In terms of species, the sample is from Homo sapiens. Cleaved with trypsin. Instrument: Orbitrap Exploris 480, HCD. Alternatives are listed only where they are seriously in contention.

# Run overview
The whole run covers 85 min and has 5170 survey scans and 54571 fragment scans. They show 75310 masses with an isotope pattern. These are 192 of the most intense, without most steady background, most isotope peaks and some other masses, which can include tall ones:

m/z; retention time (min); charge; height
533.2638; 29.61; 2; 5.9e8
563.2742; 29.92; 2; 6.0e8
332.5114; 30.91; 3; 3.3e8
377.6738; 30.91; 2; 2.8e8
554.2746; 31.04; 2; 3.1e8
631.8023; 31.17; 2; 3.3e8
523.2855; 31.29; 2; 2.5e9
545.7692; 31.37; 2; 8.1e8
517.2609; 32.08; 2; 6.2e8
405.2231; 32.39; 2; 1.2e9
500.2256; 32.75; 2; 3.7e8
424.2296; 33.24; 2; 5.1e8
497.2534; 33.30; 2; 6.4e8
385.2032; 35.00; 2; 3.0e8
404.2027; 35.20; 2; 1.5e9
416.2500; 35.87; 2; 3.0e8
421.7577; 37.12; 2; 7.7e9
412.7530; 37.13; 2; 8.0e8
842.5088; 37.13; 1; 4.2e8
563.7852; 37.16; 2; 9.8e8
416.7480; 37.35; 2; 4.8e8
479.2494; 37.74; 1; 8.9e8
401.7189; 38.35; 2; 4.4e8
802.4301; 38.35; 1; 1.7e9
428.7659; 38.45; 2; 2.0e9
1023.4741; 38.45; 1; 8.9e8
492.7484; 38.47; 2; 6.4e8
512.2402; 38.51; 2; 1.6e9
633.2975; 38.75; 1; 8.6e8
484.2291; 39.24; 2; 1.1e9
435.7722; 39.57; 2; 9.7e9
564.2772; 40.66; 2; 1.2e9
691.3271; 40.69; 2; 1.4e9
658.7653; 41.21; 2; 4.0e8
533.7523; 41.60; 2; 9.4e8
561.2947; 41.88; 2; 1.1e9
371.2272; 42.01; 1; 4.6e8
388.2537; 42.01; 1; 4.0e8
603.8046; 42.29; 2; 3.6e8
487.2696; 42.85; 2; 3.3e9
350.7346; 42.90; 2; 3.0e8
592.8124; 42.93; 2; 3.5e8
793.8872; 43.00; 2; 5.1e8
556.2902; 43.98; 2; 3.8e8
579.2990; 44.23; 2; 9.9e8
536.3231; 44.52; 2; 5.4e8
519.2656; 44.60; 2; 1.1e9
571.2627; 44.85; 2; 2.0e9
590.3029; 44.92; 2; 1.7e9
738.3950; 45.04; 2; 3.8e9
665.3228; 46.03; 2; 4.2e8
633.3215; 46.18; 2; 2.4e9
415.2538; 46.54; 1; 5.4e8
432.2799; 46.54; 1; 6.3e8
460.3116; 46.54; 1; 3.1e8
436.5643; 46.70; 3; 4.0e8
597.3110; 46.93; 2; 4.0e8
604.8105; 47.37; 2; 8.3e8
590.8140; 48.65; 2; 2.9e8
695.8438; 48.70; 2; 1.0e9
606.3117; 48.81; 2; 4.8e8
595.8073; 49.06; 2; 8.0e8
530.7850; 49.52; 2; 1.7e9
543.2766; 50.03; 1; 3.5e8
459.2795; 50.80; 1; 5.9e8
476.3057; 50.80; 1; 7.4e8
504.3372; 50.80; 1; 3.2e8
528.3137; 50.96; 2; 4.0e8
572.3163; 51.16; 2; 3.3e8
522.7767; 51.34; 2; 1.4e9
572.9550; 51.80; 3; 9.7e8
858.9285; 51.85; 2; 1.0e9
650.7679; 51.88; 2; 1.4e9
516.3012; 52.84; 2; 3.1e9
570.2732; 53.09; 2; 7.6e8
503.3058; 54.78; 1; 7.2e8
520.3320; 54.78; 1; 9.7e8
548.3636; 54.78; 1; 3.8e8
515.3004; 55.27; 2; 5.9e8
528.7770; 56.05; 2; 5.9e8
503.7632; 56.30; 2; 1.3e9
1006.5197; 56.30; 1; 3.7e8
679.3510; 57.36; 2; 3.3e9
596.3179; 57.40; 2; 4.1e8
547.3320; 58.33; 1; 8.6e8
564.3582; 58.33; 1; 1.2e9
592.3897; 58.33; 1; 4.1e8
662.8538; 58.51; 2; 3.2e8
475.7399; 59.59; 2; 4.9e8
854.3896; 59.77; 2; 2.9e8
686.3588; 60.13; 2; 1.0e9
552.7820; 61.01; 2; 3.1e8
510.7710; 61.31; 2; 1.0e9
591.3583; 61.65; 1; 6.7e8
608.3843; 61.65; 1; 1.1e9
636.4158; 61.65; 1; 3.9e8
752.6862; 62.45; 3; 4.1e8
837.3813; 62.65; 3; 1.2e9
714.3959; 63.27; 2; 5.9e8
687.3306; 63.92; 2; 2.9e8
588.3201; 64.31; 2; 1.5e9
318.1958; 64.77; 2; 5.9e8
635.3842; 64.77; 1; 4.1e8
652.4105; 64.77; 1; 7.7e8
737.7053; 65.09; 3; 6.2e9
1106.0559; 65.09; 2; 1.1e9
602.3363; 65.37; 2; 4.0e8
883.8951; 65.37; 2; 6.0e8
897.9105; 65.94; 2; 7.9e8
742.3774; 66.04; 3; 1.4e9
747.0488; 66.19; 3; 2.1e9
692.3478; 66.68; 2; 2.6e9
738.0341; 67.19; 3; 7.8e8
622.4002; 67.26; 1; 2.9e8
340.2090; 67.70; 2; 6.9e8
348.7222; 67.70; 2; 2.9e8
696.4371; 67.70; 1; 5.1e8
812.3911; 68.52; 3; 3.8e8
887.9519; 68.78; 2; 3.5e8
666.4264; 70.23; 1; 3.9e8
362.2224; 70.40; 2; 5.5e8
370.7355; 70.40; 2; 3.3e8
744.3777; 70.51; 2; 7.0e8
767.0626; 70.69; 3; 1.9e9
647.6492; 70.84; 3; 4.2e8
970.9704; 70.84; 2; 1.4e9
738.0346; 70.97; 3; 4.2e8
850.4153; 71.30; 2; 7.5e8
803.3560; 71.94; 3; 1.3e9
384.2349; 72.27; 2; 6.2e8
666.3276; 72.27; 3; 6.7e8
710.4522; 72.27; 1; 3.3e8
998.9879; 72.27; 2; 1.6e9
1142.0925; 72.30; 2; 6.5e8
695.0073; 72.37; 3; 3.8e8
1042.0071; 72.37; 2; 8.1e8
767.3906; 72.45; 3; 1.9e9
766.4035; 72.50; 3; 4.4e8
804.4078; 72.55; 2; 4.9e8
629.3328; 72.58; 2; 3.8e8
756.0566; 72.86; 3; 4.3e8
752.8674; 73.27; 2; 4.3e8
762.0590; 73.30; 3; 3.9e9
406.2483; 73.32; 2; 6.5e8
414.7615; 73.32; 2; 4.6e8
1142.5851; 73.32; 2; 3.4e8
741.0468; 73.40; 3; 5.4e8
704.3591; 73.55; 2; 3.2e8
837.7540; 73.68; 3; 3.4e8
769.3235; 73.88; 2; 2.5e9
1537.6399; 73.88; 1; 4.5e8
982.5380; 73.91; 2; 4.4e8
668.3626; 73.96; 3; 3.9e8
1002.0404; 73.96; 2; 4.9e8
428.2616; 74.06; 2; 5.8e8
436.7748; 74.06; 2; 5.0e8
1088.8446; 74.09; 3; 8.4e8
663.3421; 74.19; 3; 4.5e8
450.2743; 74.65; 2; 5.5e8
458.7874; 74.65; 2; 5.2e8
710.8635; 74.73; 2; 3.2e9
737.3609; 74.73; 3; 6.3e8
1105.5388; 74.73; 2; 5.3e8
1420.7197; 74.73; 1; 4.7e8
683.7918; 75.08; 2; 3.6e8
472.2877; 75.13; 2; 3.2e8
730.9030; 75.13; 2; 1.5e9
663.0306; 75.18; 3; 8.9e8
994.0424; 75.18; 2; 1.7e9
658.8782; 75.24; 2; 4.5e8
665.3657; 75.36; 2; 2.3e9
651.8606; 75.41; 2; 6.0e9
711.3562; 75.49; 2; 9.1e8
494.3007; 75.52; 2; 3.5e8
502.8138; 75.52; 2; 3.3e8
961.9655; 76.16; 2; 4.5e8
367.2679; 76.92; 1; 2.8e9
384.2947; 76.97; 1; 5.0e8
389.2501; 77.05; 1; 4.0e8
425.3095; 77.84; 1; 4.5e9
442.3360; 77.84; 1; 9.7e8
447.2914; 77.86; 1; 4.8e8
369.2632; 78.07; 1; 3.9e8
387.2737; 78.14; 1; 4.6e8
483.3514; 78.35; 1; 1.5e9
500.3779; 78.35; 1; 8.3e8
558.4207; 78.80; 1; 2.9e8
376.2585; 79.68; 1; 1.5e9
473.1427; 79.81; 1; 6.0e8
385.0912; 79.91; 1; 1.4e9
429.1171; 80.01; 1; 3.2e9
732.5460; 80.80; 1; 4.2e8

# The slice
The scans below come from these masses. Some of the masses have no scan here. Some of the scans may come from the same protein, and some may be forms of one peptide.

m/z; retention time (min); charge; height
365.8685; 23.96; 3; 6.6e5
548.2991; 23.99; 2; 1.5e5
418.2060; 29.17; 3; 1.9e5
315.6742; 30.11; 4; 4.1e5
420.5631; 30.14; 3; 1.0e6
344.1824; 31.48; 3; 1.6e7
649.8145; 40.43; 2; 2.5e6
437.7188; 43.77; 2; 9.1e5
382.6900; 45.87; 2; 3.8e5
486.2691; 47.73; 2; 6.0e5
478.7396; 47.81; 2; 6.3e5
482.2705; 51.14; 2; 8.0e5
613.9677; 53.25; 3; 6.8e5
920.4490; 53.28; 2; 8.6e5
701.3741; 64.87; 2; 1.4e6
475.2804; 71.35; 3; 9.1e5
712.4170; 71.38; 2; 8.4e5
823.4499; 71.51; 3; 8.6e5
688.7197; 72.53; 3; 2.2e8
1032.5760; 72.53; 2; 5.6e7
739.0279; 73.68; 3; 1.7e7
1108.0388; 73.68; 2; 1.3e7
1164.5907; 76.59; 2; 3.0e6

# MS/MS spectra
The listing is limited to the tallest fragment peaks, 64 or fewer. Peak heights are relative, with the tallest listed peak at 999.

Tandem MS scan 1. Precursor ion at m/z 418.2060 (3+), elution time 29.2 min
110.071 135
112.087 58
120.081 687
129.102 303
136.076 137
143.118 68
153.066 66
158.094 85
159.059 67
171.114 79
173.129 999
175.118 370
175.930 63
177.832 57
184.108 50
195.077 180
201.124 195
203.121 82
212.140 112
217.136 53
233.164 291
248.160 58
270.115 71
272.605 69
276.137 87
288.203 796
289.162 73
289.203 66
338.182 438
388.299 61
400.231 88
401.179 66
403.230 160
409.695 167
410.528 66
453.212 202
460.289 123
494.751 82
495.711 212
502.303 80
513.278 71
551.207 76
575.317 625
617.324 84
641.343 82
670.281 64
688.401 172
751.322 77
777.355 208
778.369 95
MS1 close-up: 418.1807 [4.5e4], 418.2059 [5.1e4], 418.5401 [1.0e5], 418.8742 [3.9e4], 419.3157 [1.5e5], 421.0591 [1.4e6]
Best hit: SIM(ox)KC(cam)DVDIR
Est. probability: 99%
Peak annotations: imm R-NH3 at 112.087; y(1)-NH3 at 158.094; a(2) at 173.129; y(1) at 175.118; b(2) at 201.124; y(2) at 288.203; y(3) at 403.230; y(4) at 502.303; y(5) at 617.324; y(6) at 777.355

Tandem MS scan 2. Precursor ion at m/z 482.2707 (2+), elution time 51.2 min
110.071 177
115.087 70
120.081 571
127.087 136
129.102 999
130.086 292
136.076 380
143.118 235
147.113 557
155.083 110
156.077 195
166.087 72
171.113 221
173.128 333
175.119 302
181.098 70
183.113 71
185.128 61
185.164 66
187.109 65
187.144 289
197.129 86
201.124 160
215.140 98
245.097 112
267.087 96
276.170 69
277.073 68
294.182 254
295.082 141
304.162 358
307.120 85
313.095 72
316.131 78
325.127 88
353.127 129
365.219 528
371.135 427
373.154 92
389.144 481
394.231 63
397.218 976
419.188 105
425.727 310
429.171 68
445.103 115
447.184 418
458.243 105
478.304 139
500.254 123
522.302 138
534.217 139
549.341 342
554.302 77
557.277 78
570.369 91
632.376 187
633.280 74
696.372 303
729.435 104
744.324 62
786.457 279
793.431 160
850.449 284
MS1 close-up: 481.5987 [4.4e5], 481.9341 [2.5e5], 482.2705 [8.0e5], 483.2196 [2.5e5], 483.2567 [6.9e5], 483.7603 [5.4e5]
Best hit: LGPM(ox)ALAFK
Est. probability: 99%
Peak annotations: imm F at 120.081; y(1)-H2O at 129.102; y(1)-NH3 at 130.086; a(2) at 143.118; y(1) at 147.113; b(2) at 171.113; y(2)-H2O at 276.170; y(2) at 294.182; internal-PM(ox)A at 316.131; y(3) at 365.219; internal-GPM(ox)A at 373.154; y(7)(2+) at 397.218; y(8)(2+) at 425.727; y(4) at 478.304; internal-PM(ox)ALA at 500.254; y(5) at 549.341; y(6)-CH4SO at 632.376; y(6) at 696.372; y(7)-CH4SO at 729.435; y(8)-CH4SO at 786.457; y(7) at 793.431; y(8) at 850.449

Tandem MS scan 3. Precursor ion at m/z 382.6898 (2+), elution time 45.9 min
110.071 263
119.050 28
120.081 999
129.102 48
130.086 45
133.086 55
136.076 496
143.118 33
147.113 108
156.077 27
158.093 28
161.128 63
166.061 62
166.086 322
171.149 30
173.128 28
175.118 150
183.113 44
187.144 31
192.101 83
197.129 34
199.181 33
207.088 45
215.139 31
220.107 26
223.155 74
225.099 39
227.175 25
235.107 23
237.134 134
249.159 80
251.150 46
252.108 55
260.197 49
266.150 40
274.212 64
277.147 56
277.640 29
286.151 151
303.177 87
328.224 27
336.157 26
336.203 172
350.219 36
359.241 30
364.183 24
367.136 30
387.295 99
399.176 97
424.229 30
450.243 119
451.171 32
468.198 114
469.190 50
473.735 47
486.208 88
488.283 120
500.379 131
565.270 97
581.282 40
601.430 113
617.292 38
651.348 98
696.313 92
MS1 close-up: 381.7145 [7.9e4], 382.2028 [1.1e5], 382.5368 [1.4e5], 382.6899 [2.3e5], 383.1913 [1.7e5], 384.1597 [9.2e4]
Best hit: no confident match

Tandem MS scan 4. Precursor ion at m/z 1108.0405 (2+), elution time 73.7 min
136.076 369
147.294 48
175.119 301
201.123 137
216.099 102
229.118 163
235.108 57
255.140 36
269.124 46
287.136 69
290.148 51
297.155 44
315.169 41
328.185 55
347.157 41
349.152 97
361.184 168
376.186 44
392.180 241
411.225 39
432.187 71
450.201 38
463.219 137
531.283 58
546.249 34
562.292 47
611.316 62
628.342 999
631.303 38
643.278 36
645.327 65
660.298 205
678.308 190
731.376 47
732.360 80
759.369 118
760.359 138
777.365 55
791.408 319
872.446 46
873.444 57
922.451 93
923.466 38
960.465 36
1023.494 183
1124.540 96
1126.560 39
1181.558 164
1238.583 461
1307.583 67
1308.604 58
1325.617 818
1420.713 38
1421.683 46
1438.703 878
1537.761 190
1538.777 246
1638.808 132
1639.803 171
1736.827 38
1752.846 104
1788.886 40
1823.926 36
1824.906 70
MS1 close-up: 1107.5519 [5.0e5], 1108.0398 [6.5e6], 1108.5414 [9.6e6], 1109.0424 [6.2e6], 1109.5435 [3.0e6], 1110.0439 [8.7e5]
Best hit: DLYANTVLSGGTTMYPGIADR
Est. probability: 99%
Peak annotations: imm Y at 136.076; y(1) at 175.119; a(2) at 201.123; internal-NT at 216.099; b(2) at 229.118; internal-YA at 235.108; internal-ANT-H2O at 269.124; internal-ANT at 287.136; y(2) at 290.148; internal-NTV-H2O at 297.155; internal-NTV at 315.169; internal-YAN at 349.152; y(3) at 361.184; b(3) at 392.180; internal-YANT at 450.201; b(4) at 463.219; y(5) at 531.283; y(6)-NH3 at 611.316; y(6) at 628.342; b(6)-H2O at 660.298; b(6) at 678.308; b(7)-H2O at 759.369; b(7)-NH3 at 760.359; b(7) at 777.365; y(7) at 791.408; b(8)-H2O at 872.446; b(8)-NH3 at 873.444; y(8) at 922.451; b(9)-NH3 at 960.465; y(9) at 1023.494; y(10) at 1124.540; y(11) at 1181.558; y(12) at 1238.583; y(13)-H2O at 1307.583; y(13)-NH3 at 1308.604; y(13) at 1325.617; y(14)-NH3 at 1421.683; y(14) at 1438.703; y(15) at 1537.761; y(16) at 1638.808; y(16) isotope at 1639.803; y(17) at 1752.846

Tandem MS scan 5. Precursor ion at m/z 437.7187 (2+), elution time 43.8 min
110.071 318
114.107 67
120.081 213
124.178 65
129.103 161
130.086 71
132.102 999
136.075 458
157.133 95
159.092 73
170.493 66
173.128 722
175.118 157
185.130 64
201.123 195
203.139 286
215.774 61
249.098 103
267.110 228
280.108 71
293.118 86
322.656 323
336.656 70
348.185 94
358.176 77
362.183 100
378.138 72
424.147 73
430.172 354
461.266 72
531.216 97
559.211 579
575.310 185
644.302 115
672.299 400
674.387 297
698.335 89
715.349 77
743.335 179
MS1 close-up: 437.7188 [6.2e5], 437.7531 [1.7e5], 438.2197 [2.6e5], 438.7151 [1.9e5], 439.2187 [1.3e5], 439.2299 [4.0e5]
Best hit: YEHELAL
Est. probability: 95%
Peak annotations: imm H at 110.071; y(1) at 132.102; imm Y at 136.075; y(2)-H2O at 185.130; y(2) at 203.139; internal-EH-H2O at 249.098; internal-EH at 267.110; b(4)(2+) at 280.108; b(5)(2+) at 336.656; b(3) at 430.172; a(4) at 531.216; b(4) at 559.211; a(5) at 644.302; b(5) at 672.299; b(6) at 743.335

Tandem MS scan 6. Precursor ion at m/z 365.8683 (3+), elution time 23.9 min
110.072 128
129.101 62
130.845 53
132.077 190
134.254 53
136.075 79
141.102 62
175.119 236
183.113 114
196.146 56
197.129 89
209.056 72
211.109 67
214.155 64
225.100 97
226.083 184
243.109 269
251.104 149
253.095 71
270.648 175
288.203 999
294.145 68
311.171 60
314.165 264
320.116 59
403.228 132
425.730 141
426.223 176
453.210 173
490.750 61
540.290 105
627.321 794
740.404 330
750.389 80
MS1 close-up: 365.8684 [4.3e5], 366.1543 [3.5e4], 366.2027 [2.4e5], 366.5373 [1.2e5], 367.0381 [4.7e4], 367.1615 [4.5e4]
Best hit: LNQISHDIR
Est. probability: 99%
Peak annotations: imm H at 110.072; y(1) at 175.119; b(2)-NH3 at 211.109; internal-SH at 225.100; internal-NQ at 243.109; internal-HD at 253.095; y(4)(2+) at 270.648; y(2) at 288.203; y(5)(2+) at 314.165; y(3) at 403.228; y(7)-H2O(2+) at 425.730; y(7)-NH3(2+) at 426.223; internal-ISHD at 453.210; y(4) at 540.290; y(5) at 627.321; y(6) at 740.404

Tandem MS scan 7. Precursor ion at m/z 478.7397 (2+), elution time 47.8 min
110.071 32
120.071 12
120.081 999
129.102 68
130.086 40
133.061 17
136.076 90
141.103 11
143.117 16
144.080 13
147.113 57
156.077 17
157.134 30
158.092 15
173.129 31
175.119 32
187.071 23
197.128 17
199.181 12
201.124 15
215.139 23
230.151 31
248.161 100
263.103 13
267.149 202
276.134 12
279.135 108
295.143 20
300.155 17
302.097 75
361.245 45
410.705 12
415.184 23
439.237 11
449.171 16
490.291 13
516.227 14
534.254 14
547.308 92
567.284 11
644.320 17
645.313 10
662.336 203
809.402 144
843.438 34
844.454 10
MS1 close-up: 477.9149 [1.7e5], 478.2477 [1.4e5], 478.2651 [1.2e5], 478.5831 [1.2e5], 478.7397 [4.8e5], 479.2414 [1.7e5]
Best hit: FFDGELTK
Est. probability: 99%
Peak annotations: imm F at 120.081; y(1)-H2O at 129.102; y(1)-NH3 at 130.086; y(1) at 147.113; internal-GE at 187.071; internal-LT-H2O at 197.128; internal-LT at 215.139; y(2)-H2O at 230.151; y(2) at 248.161; internal-FD at 263.103; a(2) at 267.149; b(2) at 295.143; internal-GEL at 300.155; internal-DGE at 302.097; y(3) at 361.245; internal-DGEL at 415.184; y(4) at 490.291; y(5) at 547.308; y(6)-H2O at 644.320; y(6)-NH3 at 645.313; y(6) at 662.336; y(7) at 809.402

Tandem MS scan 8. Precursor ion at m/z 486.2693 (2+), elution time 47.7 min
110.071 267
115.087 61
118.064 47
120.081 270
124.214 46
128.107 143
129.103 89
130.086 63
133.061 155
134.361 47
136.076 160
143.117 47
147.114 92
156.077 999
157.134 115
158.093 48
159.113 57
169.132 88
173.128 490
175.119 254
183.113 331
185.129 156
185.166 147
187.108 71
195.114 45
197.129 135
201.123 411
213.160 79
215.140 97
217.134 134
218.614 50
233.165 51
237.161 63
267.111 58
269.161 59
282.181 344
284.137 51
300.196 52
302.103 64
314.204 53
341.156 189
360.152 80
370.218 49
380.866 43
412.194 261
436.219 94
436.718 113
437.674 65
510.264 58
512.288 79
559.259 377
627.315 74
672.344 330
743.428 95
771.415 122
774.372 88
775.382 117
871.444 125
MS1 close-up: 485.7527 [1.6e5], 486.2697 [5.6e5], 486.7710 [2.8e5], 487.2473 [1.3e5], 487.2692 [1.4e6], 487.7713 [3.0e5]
Best hit: VTVLFAGQH
Est. probability: 99%
Peak annotations: imm H at 110.071; imm F at 120.081; y(1) at 156.077; a(2) at 173.128; b(2)-H2O at 183.113; internal-VL-CO at 185.166; b(2) at 201.123; internal-VL at 213.160; y(2)-NH3 at 267.111; b(3)-H2O at 282.181; y(2) at 284.137; b(3) at 300.196; y(3) at 341.156; y(4) at 412.194; y(5) at 559.259; y(6) at 672.344; y(7) at 771.415

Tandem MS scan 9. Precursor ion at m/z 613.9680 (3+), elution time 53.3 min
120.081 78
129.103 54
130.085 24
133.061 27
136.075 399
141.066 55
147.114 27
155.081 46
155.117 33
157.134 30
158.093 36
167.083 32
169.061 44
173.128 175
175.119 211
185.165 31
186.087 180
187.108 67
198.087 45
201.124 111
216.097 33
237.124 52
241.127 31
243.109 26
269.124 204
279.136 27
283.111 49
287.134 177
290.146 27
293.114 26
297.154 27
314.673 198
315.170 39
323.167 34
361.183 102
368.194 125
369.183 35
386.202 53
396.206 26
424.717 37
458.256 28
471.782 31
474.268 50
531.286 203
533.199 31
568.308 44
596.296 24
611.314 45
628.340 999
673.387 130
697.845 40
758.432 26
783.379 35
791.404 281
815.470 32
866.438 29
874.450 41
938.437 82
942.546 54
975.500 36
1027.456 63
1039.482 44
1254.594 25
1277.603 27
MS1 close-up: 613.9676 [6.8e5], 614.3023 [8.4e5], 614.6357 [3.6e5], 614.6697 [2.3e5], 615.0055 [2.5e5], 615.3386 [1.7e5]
Against scan 4, this peptide measures about 375.18 Da lighter. The peaks in common include scan 4's y(1), y(2), y(3), y(5), y(6) and y(7).
Best hit: ANTVLSGGTTM(ox)YPGIADR
Est. probability: 99%
Peak annotations: imm Y at 136.075; internal-PG at 155.081; a(2) at 158.093; b(2)-NH3 at 169.061; internal-TV-CO at 173.128; y(1) at 175.119; b(2) at 186.087; internal-NT-H2O at 198.087; internal-TV at 201.124; internal-NT at 216.097; b(3)-H2O at 269.124; b(3) at 287.134; y(2) at 290.146; y(6)(2+) at 314.673; y(3) at 361.183; b(4)-H2O at 368.194; b(4) at 386.202; y(7)(2+) at 396.206; y(4) at 474.268; y(5) at 531.286; b(6)-H2O at 568.308; y(6)-NH3 at 611.314; y(6) at 628.340; y(7) at 791.404; y(8) at 938.437; y(9) at 1039.482; y(13)-CH4SO at 1277.603

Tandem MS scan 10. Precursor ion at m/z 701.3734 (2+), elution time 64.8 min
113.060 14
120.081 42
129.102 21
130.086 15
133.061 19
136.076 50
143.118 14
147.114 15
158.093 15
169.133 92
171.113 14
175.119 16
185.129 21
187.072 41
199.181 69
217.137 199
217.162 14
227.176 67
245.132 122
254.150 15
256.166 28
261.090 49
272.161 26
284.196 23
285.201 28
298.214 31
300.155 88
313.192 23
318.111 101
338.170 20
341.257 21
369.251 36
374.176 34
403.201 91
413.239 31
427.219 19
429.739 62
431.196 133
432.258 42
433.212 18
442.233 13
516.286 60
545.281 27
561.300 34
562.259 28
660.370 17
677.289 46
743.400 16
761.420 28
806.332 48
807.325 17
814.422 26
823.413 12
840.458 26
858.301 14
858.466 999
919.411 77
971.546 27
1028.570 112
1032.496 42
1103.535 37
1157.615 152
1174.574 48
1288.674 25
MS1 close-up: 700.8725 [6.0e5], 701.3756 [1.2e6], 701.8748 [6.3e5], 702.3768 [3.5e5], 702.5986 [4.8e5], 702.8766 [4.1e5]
Best hit: IMEGIPTVELSGR
Est. probability: 99%
Peak annotations: internal-GI-CO at 143.118; y(1)-NH3 at 158.093; internal-GI at 171.113; y(1) at 175.119; internal-EG at 187.072; a(2) at 217.137; b(2) at 245.132; internal-ME at 261.090; internal-EGI at 300.155; internal-MEG at 318.111; b(3) at 374.176; a(4) at 403.201; internal-PTVE at 427.219; y(8)(2+) at 429.739; b(4) at 431.196; y(4) at 432.258; y(5) at 561.300; y(6) at 660.370; y(7)-H2O at 743.400; y(7) at 761.420; y(8)-H2O at 840.458; y(8) at 858.466; y(9) at 971.546; y(10) at 1028.570; y(11) at 1157.615; y(12) at 1288.674

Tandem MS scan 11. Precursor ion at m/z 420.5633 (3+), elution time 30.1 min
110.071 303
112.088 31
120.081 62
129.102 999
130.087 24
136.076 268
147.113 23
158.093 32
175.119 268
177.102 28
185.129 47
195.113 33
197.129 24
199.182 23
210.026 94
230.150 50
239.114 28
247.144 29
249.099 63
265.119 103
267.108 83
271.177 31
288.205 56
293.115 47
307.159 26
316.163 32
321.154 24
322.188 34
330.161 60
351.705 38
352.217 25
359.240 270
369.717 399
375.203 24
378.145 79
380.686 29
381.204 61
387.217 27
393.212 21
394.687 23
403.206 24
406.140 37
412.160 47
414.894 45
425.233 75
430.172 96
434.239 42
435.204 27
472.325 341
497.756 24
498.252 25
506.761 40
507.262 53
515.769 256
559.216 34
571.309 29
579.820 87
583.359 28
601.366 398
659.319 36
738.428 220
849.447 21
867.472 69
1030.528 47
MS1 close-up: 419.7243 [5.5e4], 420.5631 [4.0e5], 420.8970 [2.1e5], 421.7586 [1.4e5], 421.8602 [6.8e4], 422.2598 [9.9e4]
Best hit: TKYEHELALR
Est. probability: 99%
Peak annotations: imm H at 110.071; imm R-NH3 at 112.088; imm Y at 136.076; y(1)-NH3 at 158.093; y(1) at 175.119; internal-LA at 185.129; b(2) at 230.150; internal-EH-CO at 239.114; internal-EH-H2O at 249.099; internal-YE-CO at 265.119; internal-EH at 267.108; y(2)-NH3 at 271.177; y(2) at 288.205; internal-YE at 293.115; b(5)-H2O(2+) at 321.154; b(5)(2+) at 330.161; y(3) at 359.240; y(6)(2+) at 369.717; b(3)-H2O at 375.203; b(3) at 393.212; b(6)(2+) at 394.687; internal-YEH-H2O at 412.160; prec-NH3(3+) at 414.894; y(7)-H2O(2+) at 425.233; internal-YEH at 430.172; y(7)(2+) at 434.239; y(4) at 472.325; y(8)-H2O(2+) at 506.761; y(8)-NH3(2+) at 507.262; y(8)(2+) at 515.769; internal-YEHE at 559.216; y(9)-NH3(2+) at 571.309; y(9)(2+) at 579.820; y(5)-H2O at 583.359; y(5) at 601.366; b(5) at 659.319; y(6) at 738.428; y(7)-H2O at 849.447; y(7) at 867.472; y(8) at 1030.528

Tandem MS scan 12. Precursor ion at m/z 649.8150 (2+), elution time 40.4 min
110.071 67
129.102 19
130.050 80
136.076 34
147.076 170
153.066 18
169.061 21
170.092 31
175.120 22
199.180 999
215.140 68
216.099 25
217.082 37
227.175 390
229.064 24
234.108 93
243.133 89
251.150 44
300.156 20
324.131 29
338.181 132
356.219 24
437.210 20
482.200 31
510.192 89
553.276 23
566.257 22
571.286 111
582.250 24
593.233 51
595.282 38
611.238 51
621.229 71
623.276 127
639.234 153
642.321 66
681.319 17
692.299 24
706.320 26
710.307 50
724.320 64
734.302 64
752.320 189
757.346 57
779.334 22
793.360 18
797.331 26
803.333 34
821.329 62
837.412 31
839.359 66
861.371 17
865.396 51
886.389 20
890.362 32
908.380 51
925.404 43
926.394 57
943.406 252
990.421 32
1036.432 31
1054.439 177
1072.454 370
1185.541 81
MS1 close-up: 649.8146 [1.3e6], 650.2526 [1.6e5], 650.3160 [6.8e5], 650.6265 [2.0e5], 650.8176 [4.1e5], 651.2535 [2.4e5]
Best hit: LLEGEDAHLSSQ
Est. probability: 99%
Peak annotations: imm H at 110.071; y(1)-NH3 at 130.050; y(1) at 147.076; a(2) at 199.180; internal-LE-CO at 215.140; y(2)-H2O at 216.099; y(2)-NH3 at 217.082; b(2) at 227.175; y(2) at 234.108; internal-LE at 243.133; internal-HL at 251.150; internal-LEG at 300.156; internal-DAH at 324.131; internal-HLS at 338.181; b(3) at 356.219; y(5)-H2O at 553.276; y(5) at 571.286; y(6) at 642.321; y(7) at 757.346; a(8) at 837.412; b(8) at 865.396; y(8) at 886.389; y(9)-H2O at 925.404; y(9)-NH3 at 926.394; y(9) at 943.406; y(10)-H2O at 1054.439; y(10) at 1072.454; y(11) at 1185.541

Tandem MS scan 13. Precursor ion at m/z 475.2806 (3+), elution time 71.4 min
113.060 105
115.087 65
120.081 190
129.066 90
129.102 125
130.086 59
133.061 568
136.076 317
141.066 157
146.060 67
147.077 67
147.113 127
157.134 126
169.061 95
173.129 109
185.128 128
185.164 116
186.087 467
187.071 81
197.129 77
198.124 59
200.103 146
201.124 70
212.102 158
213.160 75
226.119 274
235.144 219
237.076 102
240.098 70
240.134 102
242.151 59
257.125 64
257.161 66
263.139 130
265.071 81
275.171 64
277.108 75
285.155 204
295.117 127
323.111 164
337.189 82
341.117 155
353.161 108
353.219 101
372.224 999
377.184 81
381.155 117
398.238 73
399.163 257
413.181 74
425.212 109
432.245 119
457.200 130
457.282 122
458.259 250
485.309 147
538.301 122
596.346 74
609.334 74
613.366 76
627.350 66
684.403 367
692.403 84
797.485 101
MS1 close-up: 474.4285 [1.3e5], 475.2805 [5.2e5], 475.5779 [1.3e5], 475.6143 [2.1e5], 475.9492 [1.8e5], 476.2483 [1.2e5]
Best hit: ANVIASALAQIPQK
Est. probability: 99%
Peak annotations: y(1)-H2O at 129.102; y(1)-NH3 at 130.086; y(1) at 147.113; b(2)-NH3 at 169.061; b(2) at 186.087; a(3) at 257.161; y(2) at 275.171; b(3) at 285.155; y(3) at 372.224; b(4) at 398.238; y(4) at 485.309; b(6)-H2O at 538.301; y(5)-NH3 at 596.346; b(7)-H2O at 609.334; y(5) at 613.366; b(7) at 627.350; y(6) at 684.403; y(7) at 797.485

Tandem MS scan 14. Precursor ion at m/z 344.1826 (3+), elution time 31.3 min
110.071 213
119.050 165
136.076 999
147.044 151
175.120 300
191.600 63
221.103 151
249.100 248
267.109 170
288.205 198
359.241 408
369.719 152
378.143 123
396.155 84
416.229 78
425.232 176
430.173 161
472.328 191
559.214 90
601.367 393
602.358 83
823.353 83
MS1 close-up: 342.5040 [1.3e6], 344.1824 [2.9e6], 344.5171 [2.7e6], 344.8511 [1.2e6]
Against scan 5, the neutral mass is about 156.10 Da heavier. Recurring here: that scan's b(3) and b(4). Moved by the same mass: that scan's y(1) to 288.205 (y(2) here), y(2) to 359.241 (y(3) here).
Best hit: YEHELALR
Est. probability: 99%
Peak annotations: imm H at 110.071; imm Y at 136.076; y(1) at 175.120; internal-EH-H2O at 249.100; internal-EH at 267.109; y(2) at 288.205; y(3) at 359.241; y(6)(2+) at 369.719; internal-EHE-H2O at 378.143; internal-EHE at 396.155; y(7)-H2O(2+) at 425.232; b(3) at 430.173; y(4) at 472.328; b(4) at 559.214; y(5) at 601.367

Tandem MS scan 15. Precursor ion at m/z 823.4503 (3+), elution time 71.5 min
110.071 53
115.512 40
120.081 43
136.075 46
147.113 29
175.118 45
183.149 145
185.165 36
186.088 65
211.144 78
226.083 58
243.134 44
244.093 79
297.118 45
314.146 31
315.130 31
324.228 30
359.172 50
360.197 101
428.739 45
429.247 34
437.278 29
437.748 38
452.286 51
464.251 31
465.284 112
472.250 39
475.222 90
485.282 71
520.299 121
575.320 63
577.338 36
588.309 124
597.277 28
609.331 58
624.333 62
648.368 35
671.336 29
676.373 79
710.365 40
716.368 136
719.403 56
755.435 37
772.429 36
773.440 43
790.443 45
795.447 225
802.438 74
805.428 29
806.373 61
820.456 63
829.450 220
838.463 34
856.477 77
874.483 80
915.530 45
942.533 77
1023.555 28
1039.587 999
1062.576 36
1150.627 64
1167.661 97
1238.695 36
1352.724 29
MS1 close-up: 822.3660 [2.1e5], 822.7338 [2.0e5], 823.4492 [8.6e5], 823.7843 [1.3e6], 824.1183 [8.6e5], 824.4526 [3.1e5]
Best hit: NK(hex)IIAATIENAQPILQIDNAR
Est. probability: 85%
Peak annotations: y(1) at 175.118; internal-PI-CO at 183.149; internal-NA at 186.088; internal-PI at 211.144; internal-EN-H2O at 226.083; internal-IE at 243.134; internal-EN at 244.093; internal-ENA-H2O at 297.118; internal-NAQ at 314.146; internal-ENA at 315.130; internal-PIL at 324.228; y(3) at 360.197; b(7)-H2O(2+) at 428.739; b(7)(2+) at 437.748; internal-QPIL at 452.286; y(4) at 475.222; b(8)-H2O(2+) at 485.282; y(9)(2+) at 520.299; y(10)-H2O(2+) at 575.320; y(5) at 588.309; y(6) at 716.368; b(6)-H2O at 755.435; b(6) at 773.440; b(14)(2+) at 820.456; y(7) at 829.450; b(7)-H2O at 856.477; b(7) at 874.483; y(8) at 942.533; y(19)-H2O(2+) at 1023.555; y(9) at 1039.587; y(10)-NH3 at 1150.627; y(10) at 1167.661; y(11) at 1238.695; y(12) at 1352.724

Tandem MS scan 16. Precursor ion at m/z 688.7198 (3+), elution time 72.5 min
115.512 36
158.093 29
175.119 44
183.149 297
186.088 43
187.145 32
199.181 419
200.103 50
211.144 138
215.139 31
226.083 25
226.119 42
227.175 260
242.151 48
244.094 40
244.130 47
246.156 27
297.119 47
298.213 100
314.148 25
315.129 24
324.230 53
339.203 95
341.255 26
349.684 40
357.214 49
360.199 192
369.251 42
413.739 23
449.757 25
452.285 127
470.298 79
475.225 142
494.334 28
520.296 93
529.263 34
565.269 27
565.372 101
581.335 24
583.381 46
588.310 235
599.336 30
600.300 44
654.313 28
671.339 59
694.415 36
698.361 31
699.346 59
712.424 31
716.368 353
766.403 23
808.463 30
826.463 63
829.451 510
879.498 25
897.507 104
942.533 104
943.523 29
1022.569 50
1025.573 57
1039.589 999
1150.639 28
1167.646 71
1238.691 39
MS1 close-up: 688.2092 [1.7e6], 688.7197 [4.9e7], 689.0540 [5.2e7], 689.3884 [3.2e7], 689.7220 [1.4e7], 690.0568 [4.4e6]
Relative to scan 15, this peptide measures about 404.19 Da lighter. Shared peaks include that scan's y(5), y(6), y(7), y(8), y(9), y(9)(2+), y(10) and y(11). Shifted by that mass: that scan's b(6) to 369.251 (b(4) here), b(7) to 470.298 (b(5) here).
Best hit: IIAATIENAQPILQIDNAR
Est. probability: 99%
Peak annotations: y(1)-NH3 at 158.093; y(1) at 175.119; internal-PI-CO at 183.149; internal-NA at 186.088; internal-TI-CO at 187.145; a(2) at 199.181; internal-AQ at 200.103; internal-PI at 211.144; internal-TI at 215.139; internal-EN-H2O at 226.083; internal-QP at 226.119; b(2) at 227.175; internal-LQ at 242.151; internal-EN at 244.094; internal-AAT at 244.130; y(2) at 246.156; internal-ENA-H2O at 297.119; b(3) at 298.213; internal-NAQ at 314.148; internal-ENA at 315.129; internal-PIL at 324.230; internal-QPI at 339.203; a(4) at 341.255; y(6)-H2O(2+) at 349.684; internal-IAAT at 357.214; y(3) at 360.199; b(4) at 369.251; b(5)-H2O at 452.285; b(5) at 470.298; y(4) at 475.225; y(9)(2+) at 520.296; b(6)-H2O at 565.372; b(6) at 583.381; y(5) at 588.310; b(7)-H2O at 694.415; y(6)-H2O at 698.361; y(6)-NH3 at 699.346; b(7) at 712.424; y(6) at 716.368; b(8)-H2O at 808.463; b(8) at 826.463; y(7) at 829.451; b(9)-H2O at 879.498; b(9) at 897.507; y(8) at 942.533; y(9)-NH3 at 1022.569; b(10) at 1025.573; y(9) at 1039.589; y(10) at 1167.646; y(11) at 1238.691

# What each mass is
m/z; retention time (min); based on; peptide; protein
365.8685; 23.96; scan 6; LNQISHDIR; ALOX12B
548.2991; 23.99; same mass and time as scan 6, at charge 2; LNQISHDIR; ALOX12B
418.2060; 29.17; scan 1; SIM(ox)KC(cam)DVDIR; ACTG1 (or a close relative)
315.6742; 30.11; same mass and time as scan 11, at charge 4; TKYEHELALR; KRT16 (or a close relative), a contaminant
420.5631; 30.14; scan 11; TKYEHELALR; KRT16 (or a close relative), a contaminant
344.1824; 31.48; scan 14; YEHELALR; KRT16 (or a close relative), a contaminant
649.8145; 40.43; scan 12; LLEGEDAHLSSQ; KRT16 (or a close relative), a contaminant
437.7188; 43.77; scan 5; YEHELAL; KRT16 (or a close relative), a contaminant
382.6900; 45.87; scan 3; unassigned; -
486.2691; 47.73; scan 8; VTVLFAGQH; FLNA (or a close relative)
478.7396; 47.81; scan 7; FFDGELTK; GNPDA1
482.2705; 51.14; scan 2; LGPM(ox)ALAFK; ALOX12B
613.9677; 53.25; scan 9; ANTVLSGGTTM(ox)YPGIADR; ACTG1 (or a close relative)
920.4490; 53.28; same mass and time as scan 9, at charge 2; ANTVLSGGTTM(ox)YPGIADR; ACTG1 (or a close relative)
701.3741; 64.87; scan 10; IMEGIPTVELSGR; ALOX12B
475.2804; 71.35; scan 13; ANVIASALAQIPQK; UGT2B7
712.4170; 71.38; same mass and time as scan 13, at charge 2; ANVIASALAQIPQK; UGT2B7
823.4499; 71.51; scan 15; NK(hex)IIAATIENAQPILQIDNAR; KRT16 (or a close relative), a contaminant
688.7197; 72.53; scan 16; IIAATIENAQPILQIDNAR; KRT16 (or a close relative), a contaminant
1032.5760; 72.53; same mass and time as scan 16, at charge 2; IIAATIENAQPILQIDNAR; KRT16 (or a close relative), a contaminant
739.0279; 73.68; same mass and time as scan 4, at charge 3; DLYANTVLSGGTTMYPGIADR; ACTG1 (or a close relative)
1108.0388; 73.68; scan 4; DLYANTVLSGGTTMYPGIADR; ACTG1 (or a close relative)
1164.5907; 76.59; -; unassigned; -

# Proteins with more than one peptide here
- Scans 1, 4 and 9: 3 peptides of Actin, cytoplasmic 2 (ACTG1, P63261). These scans cover residues 281-290 and 292-312 of its 375 residues. Each could also come from a close relative.
- Scans 2, 6 and 10: 3 peptides of Arachidonate 12-lipoxygenase, 12R-type (ALOX12B, O75342). These scans cover residues 214-222, 320-332 and 669-677 of its 701 residues.
- Scans 5, 11, 12, 14, 15 and 16: 6 peptides of Keratin, type I cytoskeletal 16 (KRT16, P08779), a common contaminant. These scans cover residues 176-196, 204-213 and 420-431 of its 473 residues.